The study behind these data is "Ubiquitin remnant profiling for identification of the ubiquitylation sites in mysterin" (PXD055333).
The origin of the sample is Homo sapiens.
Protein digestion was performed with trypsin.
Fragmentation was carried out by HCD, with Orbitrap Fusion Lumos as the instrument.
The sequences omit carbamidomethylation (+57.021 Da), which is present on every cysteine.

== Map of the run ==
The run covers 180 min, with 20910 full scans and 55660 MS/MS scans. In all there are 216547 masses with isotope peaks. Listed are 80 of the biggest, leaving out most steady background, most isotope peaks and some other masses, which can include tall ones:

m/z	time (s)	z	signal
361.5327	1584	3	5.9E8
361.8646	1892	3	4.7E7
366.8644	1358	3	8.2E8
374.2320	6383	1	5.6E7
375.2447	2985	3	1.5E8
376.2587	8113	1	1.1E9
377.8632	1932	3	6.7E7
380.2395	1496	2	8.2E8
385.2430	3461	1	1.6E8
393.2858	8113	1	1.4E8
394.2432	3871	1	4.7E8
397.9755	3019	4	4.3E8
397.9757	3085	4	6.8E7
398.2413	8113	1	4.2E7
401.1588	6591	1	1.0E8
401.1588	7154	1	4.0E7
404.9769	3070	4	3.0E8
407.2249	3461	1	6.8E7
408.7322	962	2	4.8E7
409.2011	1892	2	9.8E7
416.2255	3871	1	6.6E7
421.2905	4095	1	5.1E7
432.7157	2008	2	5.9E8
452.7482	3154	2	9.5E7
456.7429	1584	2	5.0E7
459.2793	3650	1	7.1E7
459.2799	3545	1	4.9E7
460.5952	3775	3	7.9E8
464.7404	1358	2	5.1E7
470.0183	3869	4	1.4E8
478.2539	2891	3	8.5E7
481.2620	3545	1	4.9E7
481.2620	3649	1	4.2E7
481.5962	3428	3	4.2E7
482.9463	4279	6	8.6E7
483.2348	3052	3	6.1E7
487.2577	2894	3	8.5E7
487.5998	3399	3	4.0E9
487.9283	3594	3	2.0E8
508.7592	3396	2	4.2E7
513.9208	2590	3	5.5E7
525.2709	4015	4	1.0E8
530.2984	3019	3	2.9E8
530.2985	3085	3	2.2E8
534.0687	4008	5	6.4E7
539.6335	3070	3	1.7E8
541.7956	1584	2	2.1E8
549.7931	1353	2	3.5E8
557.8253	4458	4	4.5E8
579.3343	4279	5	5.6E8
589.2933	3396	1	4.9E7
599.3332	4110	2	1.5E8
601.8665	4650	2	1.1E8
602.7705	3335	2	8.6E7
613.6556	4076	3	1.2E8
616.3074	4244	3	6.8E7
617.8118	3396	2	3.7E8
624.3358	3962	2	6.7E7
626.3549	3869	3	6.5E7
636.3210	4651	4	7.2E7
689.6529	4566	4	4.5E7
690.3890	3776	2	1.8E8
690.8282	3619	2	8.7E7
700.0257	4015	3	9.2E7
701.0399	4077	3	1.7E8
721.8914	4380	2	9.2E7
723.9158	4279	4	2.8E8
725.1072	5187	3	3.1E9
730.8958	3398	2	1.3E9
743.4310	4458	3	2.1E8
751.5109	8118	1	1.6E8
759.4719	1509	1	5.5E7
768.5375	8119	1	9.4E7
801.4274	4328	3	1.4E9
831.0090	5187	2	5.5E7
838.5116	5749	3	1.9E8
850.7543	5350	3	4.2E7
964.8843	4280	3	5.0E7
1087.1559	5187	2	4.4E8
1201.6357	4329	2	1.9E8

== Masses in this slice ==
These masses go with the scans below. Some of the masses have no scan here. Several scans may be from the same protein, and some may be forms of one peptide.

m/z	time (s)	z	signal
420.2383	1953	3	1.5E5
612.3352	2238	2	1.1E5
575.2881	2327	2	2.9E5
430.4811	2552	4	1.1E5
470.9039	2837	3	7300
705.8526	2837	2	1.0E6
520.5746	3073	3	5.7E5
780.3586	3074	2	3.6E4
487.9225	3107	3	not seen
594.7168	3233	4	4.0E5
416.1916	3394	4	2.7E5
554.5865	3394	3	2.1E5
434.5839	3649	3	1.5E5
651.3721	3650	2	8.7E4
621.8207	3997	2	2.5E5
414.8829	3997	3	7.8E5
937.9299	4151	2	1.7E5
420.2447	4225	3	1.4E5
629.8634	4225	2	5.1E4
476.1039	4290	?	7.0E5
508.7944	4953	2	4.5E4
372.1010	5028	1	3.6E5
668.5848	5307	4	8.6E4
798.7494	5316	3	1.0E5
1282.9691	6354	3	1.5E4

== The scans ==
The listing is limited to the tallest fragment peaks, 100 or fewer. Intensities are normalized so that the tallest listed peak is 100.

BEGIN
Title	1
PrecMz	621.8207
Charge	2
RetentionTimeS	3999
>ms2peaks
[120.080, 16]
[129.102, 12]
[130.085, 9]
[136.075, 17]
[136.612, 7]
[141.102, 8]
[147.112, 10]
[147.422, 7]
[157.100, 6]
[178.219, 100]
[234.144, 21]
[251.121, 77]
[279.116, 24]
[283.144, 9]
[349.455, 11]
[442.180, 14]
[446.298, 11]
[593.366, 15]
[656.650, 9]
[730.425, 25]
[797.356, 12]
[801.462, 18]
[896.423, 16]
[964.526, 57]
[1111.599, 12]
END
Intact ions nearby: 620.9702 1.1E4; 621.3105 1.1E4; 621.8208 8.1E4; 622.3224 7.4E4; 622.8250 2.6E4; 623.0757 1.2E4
Ion assignments: 120.080: imm(F), 129.102: y1-H2O, 130.085: y1-NH3, 136.075: imm(Y), 147.112: y1, 234.144: y2, 251.121: a2, 279.116: b2, 442.180: b3, 446.298: y4, 593.366: y5, 730.425: y6, 801.462: y7, 964.526: y8, 1111.599: y9
Candidates, best first:
1) MFYAHFVLSK (confidence 99%)

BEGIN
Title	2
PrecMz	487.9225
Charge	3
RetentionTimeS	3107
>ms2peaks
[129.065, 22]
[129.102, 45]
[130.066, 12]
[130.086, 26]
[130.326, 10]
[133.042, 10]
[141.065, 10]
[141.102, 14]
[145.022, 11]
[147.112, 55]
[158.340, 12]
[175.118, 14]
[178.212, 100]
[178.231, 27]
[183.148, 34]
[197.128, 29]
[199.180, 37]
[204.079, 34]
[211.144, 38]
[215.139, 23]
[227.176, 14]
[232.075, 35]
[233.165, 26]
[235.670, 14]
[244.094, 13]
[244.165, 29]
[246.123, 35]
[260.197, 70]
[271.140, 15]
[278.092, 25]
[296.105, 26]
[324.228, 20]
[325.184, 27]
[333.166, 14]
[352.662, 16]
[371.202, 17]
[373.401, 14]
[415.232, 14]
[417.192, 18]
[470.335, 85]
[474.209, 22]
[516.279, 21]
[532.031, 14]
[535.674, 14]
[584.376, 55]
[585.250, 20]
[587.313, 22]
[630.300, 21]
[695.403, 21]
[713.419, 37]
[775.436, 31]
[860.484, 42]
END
Ion assignments: 129.102: y1-H2O, 130.086: y1-NH3, 133.042: a1, 147.112: y1, 204.079: a2, 232.075: b2, 235.670: y4²⁺, 260.197: y2, 324.228: int. PII, 325.184: int. NPI, 470.335: y4, 474.209: b3, 584.376: y5, 585.250: b4-NH3, 695.403: y6-H2O, 713.419: y6, 860.484: y7
Candidates, best first:
1) CAK[+114.0429]QFENPIIK (confidence 99%)

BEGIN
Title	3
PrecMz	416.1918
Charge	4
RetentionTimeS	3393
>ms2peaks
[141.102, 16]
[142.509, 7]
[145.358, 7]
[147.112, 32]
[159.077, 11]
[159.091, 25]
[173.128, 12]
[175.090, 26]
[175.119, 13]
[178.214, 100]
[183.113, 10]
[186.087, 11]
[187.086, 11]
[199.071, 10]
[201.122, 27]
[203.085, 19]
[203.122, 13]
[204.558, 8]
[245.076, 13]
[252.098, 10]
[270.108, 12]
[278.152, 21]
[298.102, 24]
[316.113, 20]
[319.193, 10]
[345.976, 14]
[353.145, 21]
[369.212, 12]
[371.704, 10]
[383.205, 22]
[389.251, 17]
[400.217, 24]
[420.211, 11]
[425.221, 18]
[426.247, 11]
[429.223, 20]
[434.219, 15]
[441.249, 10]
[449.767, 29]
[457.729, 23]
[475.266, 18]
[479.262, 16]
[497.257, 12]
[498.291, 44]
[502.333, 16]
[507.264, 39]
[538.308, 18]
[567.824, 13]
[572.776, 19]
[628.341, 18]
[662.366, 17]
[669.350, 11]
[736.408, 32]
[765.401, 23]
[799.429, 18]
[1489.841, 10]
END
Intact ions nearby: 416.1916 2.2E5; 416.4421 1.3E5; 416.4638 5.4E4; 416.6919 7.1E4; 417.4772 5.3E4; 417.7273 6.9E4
Ion assignments: 147.112: y1, 245.076: b2, 298.102: b3-H2O, 316.113: b3, 389.251: y2, 400.217: y5²⁺, 457.729: y6²⁺, 502.333: y3, 507.264: y7²⁺, 572.776: y8²⁺, 662.366: y4, 799.429: y5
Candidates, best first:
1) EDAMAMVDHCLK[+114.0429]K (confidence 95%)

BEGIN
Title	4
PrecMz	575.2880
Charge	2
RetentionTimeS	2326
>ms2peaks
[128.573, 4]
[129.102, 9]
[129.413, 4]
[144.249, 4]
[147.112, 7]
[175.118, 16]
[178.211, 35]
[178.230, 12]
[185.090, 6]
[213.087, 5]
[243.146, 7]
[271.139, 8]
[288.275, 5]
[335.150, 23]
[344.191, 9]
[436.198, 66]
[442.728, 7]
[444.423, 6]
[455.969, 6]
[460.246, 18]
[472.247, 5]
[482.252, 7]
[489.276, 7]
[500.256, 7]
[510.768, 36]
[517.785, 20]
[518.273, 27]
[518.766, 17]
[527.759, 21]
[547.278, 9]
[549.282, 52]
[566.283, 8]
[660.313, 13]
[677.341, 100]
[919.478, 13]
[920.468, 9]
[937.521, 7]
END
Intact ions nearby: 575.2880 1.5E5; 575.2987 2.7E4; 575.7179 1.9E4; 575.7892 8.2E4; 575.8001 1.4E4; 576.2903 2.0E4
Ion assignments: 175.118: y1, 213.087: b2-H2O, 335.150: y2, 344.191: int. TK[+114.0429], 436.198: y3, 460.246: y6²⁺, 510.768: y7²⁺, 549.282: y4, 566.283: precursor-H2O²⁺, 660.313: y5-NH3, 677.341: y5, 919.478: y6
Candidates, best first:
1) [+42.0106]-STK[+114.0429]QITCR (confidence 99%)

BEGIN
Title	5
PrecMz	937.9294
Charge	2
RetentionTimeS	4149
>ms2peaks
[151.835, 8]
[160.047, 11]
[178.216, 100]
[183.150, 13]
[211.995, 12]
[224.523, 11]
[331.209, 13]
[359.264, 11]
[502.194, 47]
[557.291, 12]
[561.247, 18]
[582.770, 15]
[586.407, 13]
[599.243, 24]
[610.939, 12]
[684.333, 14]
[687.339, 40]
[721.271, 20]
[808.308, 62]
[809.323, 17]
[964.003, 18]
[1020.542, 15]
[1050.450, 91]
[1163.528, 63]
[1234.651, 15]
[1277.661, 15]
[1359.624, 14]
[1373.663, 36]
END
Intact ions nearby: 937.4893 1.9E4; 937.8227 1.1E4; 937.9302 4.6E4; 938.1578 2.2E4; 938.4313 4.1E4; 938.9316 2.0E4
Ion assignments: 502.194: b4, 561.247: y4, 599.243: b5, 687.339: y10²⁺, 721.271: y5, 808.308: y6, 1050.450: y7, 1163.528: y8, 1373.663: y10
Candidates, best first:
1) [-17.0265]-QFENPIIK[+114.0429]SCPECR (confidence 99%)

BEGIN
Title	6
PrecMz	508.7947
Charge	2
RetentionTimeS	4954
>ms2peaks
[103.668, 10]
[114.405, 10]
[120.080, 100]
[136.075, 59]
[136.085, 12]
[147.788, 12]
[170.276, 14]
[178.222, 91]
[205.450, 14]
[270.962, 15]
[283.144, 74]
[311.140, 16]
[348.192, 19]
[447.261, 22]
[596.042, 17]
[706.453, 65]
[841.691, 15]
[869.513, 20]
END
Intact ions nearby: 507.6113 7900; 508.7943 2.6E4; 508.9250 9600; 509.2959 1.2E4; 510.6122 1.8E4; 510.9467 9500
Ion assignments: 120.080: imm(F), 136.075: imm(Y), 283.144: a2, 311.140: b2, 348.192: int. SFL, 447.261: int. SFLV, 706.453: y6, 869.513: y7
Candidates, best first:
1) FYSFLVLK (confidence 90%)

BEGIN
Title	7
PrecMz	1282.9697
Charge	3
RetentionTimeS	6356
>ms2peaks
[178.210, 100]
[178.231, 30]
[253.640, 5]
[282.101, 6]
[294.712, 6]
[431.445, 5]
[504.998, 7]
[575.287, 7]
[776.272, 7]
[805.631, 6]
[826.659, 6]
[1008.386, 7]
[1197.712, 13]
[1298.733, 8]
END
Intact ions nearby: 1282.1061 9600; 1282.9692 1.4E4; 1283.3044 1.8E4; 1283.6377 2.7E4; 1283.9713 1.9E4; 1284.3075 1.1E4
Ion assignments: 575.287: b5, 1197.712: y10, 1298.733: y11
Candidates, best first:
1) INEAFIEMATTEDAQAAVDYYTTTPALVFGK[+114.0429]PVR (confidence 60%)

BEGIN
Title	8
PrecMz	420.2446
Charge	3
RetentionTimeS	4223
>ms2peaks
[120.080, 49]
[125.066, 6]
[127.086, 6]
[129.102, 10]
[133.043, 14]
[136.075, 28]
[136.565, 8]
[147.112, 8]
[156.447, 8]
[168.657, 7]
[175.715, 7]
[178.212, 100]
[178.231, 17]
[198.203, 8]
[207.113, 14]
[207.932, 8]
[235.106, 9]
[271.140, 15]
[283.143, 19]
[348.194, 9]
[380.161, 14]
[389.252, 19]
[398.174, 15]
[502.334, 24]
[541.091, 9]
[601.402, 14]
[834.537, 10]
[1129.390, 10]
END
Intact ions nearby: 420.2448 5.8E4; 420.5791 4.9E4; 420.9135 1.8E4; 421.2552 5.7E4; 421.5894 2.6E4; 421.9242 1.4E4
Ion assignments: 120.080: imm(F), 129.102: y1-H2O, 136.075: imm(Y), 147.112: y1, 207.113: int. SF-CO, 235.106: int. SF, 283.143: a2, 348.194: int. SFL, 380.161: b3-H2O, 389.252: y2, 398.174: b3, 502.334: y3, 601.402: y4
Candidates, best first:
1) FYSFLVLK[+114.0429]K (confidence 98%)

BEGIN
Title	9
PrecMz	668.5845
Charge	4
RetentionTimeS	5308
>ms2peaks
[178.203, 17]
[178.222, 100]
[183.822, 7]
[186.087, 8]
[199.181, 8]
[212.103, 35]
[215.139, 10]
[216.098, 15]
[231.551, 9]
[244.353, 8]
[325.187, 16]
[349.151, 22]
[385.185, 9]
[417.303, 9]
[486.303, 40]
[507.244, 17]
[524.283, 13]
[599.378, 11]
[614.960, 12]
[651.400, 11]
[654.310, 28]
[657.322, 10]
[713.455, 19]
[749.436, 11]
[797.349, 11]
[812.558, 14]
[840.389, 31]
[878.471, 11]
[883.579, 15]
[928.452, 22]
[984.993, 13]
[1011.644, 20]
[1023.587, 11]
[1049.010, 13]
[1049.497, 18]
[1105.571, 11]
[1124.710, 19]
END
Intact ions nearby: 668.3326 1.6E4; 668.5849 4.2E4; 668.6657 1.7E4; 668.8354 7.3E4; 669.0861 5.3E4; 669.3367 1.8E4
Ion assignments: 349.151: b3, 507.244: y5, 654.310: y6, 840.389: y7, 1049.010: y17²⁺
Candidates, best first:
1) YGQLIEINSHSLFSK[+114.0429]WFSESGK (confidence 60%)

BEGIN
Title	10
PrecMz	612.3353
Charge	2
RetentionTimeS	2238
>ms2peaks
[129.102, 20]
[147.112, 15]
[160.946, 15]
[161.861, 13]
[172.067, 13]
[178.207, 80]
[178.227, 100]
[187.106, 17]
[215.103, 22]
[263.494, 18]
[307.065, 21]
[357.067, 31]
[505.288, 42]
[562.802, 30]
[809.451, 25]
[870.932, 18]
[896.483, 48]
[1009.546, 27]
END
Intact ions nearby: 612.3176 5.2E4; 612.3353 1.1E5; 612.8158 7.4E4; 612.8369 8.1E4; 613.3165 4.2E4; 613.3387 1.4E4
Ion assignments: 129.102: y1-H2O, 147.112: y1, 187.106: a2, 215.103: b2, 505.288: y7²⁺, 562.802: y8²⁺, 809.451: y5, 896.483: y6
Candidates, best first:
1) VDLSEK[+114.0429]YKK (confidence 55%)
2) VDLSEKYK[+114.0429]K (confidence 45%)
Positional isomers that this scan does not fully resolve.

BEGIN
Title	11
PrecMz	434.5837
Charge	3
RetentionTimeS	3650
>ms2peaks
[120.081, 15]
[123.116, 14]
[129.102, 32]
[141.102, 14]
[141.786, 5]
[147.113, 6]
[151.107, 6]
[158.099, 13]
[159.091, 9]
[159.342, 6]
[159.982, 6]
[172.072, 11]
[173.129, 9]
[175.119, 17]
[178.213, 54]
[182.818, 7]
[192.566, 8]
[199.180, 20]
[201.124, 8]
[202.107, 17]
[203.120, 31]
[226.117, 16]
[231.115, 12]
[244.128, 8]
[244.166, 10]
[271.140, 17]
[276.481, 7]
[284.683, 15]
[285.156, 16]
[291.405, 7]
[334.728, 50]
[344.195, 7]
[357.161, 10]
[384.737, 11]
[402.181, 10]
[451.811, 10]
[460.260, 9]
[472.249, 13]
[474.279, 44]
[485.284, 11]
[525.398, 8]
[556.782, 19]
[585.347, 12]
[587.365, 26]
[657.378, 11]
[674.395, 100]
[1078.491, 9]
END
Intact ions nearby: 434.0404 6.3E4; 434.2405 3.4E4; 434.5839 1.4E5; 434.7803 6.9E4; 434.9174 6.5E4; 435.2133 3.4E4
Ion assignments: 175.119: y1, 203.120: a2, 231.115: b2, 271.140: int. VGN, 285.156: int. GNL, 402.181: b4, 474.279: y3, 587.365: y4, 674.395: y5
Candidates, best first:
1) MVGNLLSLGK[+114.0429]R (confidence 99%)

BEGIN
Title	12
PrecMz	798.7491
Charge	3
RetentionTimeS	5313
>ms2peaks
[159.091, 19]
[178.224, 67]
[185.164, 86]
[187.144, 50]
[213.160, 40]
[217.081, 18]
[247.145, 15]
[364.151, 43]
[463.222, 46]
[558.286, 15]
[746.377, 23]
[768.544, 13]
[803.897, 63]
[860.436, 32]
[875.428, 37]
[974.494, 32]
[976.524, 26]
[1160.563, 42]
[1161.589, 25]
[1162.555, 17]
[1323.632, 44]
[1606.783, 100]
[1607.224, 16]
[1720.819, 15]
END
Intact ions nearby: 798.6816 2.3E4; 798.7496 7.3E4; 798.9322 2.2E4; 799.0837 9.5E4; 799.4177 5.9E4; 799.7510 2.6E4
Ion assignments: 159.091: imm(W), 185.164: a2, 213.160: b2, 217.081: int. SE, 247.145: int. FV, 364.151: int. SEF, 463.222: int. SEFV, 558.286: b5-H2O, 746.377: y5, 803.897: y12²⁺, 860.436: y13²⁺, 875.428: y6, 974.494: y7, 1160.563: y8, 1323.632: y9, 1606.783: y12
Candidates, best first:
1) VISEFVIPSVYWVEDQNK[+114.0429]K (confidence 80%)
2) VISEFVIPSVYWVEDQNKK[+114.0429] (confidence 5%)
Positional isomers that this scan does not fully resolve.

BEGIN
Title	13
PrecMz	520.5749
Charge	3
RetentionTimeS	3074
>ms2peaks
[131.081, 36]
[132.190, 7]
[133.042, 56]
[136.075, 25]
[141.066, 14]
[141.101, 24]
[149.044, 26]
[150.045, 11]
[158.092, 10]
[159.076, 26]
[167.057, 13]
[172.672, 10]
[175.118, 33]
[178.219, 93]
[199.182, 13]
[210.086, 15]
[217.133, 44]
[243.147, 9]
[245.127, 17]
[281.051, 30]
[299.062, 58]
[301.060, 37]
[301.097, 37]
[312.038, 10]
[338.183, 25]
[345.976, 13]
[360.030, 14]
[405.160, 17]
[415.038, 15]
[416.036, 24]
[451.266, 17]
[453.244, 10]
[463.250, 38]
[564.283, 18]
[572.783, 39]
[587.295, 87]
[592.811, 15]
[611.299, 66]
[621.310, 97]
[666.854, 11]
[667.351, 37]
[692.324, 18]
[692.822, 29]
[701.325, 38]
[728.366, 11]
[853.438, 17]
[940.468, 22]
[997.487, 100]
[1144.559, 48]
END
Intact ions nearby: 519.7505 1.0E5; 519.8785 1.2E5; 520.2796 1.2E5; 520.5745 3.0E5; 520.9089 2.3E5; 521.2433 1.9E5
Ion assignments: 131.081: a2, 133.042: imm(C(cam)), 136.075: imm(Y), 141.066: b2-H2O, 158.092: y1-NH3, 159.076: b2, 175.118: y1, 217.133: int. PF-CO, 245.127: int. PF, 301.097: b3-H2O, 338.183: y2, 405.160: int. CPF, 451.266: y3, 572.783: y8²⁺, 611.299: y4, 621.310: y9²⁺, 692.324: y10-H2O²⁺, 692.822: y10-H2O²⁺ 13C, 701.325: y10²⁺, 853.438: y5, 940.468: y6, 997.487: y7, 1144.559: y8
Candidates, best first:
1) GTCPFGSK[+114.0429]CLYR (confidence 99%)

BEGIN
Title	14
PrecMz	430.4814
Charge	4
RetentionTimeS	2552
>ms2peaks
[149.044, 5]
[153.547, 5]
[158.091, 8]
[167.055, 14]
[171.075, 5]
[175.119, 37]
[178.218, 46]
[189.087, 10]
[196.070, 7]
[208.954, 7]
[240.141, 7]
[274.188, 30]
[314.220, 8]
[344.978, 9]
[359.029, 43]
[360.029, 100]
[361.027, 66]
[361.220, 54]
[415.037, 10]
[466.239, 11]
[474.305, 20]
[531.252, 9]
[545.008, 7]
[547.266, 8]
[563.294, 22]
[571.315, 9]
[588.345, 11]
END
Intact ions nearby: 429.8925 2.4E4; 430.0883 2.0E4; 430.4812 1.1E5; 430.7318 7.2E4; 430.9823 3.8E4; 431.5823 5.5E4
Ion assignments: 158.091: y1-NH3, 175.119: y1, 274.188: y2, 361.220: y3, 474.305: y4, 571.315: y5-NH3, 588.345: y5
Candidates, best first:
1) GSSTAKK[+114.0429]EDINLSVR (confidence 50%)
2) GSSTAK[+114.0429]KEDINLSVR (confidence 40%)
Positional isomers that this scan does not fully resolve.

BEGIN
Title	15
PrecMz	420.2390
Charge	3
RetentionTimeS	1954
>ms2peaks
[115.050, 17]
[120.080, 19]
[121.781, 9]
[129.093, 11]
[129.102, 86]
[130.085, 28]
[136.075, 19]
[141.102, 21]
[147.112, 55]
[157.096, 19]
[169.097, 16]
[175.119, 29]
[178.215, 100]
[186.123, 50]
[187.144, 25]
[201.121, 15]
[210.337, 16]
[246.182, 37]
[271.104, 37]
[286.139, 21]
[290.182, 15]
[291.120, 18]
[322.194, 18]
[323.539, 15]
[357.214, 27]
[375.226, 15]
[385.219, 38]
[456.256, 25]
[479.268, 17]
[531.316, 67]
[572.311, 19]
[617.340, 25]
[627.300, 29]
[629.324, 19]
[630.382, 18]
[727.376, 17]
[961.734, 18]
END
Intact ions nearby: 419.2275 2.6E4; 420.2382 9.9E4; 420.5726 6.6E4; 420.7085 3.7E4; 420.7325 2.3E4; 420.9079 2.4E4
Ion assignments: 129.102: y1-H2O, 130.085: y1-NH3, 147.112: y1, 186.123: b2²⁺, 246.182: y2, 286.139: int. EVG, 357.214: y3-H2O, 375.226: y3, 531.316: y5, 629.324: b4, 630.382: y6
Candidates, best first:
1) K[+114.0429]KEEVGVEVK (confidence 60%)
2) KK[+114.0429]EEVGVEVK (confidence 40%)
Positional isomers that this scan does not fully resolve.

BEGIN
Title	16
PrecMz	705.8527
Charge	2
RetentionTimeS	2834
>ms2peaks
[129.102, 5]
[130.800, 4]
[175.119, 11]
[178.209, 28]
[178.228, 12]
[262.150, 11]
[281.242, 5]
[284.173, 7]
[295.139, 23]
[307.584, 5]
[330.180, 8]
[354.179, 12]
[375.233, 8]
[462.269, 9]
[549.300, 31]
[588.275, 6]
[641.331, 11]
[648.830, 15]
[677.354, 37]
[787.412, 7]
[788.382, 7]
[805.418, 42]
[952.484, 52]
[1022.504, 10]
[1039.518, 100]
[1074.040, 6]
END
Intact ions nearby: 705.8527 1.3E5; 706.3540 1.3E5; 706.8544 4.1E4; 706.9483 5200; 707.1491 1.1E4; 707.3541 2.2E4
Ion assignments: 175.119: y1, 262.150: y2, 330.180: y6-H2O²⁺, 354.179: b2-H2O, 375.233: y3, 462.269: y4, 549.300: y5, 588.275: b4-H2O, 641.331: y10²⁺, 677.354: y6, 787.412: y7-H2O, 788.382: y7-NH3, 805.418: y7, 952.484: y8, 1022.504: y9-NH3, 1039.518: y9
Candidates, best first:
1) [+42.0106]-SK[+114.0429]SFQQSSLSR (confidence 99%)

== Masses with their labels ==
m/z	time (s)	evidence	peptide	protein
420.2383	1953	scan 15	K[+114.0429]KEEVGVEVK (site uncertain)	FBXO21
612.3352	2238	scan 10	VDLSEK[+114.0429]YKK (site uncertain)	MATR3
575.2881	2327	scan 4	[+42.0106]-STK[+114.0429]QITCR	MKRN2
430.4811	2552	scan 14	GSSTAKK[+114.0429]EDINLSVR (site uncertain)	TRIP13
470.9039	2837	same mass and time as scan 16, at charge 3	[+42.0106]-SK[+114.0429]SFQQSSLSR	MATR3
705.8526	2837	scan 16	[+42.0106]-SK[+114.0429]SFQQSSLSR	MATR3
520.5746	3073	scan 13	GTCPFGSK[+114.0429]CLYR	MKRN2
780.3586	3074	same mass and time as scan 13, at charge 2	GTCPFGSK[+114.0429]CLYR	MKRN2
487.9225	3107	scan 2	CAK[+114.0429]QFENPIIK	MKRN2
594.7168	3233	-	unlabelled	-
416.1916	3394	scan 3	EDAMAMVDHCLK[+114.0429]K	MATR3
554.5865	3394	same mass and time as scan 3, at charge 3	EDAMAMVDHCLK[+114.0429]K	MATR3
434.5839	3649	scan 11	MVGNLLSLGK[+114.0429]R	FBXO21
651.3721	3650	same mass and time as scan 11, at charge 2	MVGNLLSLGK[+114.0429]R	FBXO21
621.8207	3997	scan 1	MFYAHFVLSK	RAD21
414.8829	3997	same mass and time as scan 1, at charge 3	MFYAHFVLSK	RAD21
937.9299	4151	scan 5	[-17.0265]-QFENPIIK[+114.0429]SCPECR	MKRN2
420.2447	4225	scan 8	FYSFLVLK[+114.0429]K	RAD21 (or a close relative)
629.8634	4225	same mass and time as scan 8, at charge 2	FYSFLVLK[+114.0429]K	RAD21 (or a close relative)
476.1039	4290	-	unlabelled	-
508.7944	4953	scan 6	FYSFLVLK	RAD21 (or a close relative)
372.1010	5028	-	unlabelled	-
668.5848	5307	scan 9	YGQLIEINSHSLFSK[+114.0429]WFSESGK (uncertain)	TRIP13, if the peptide is right
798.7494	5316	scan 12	VISEFVIPSVYWVEDQNK[+114.0429]K (site uncertain)	MKRN2
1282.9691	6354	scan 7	INEAFIEMATTEDAQAAVDYYTTTPALVFGK[+114.0429]PVR (uncertain)	MATR3, if the peptide is right

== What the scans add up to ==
- Scans 1, 6 and 8: 3 peptides of Double-strand-break repair protein rad21 homolog (RAD21, O60216). These scans cover residues 1-10 and 597-605 of its 631 residues. 2 of the peptides could also come from a close relative.
- Scans 2, 4, 5, 12 and 13: 5 peptides of E3 ubiquitin-protein ligase makorin-2 (MKRN2, Q9H000). These scans cover residues 2-9, 276-311 and 335-346 of its 416 residues.
- Scans 3, 10 and 16: 3 peptides of Matrin-3 (MATR3, P43243). These scans cover residues 2-12, 543-555 and 566-574 of its 847 residues. Scan 7 may belong here too.
- Scans 11 and 15: 2 peptides of F-box only protein 21 (FBXO21, O94952). These scans cover residues 388-398 and 482-491 of its 628 residues.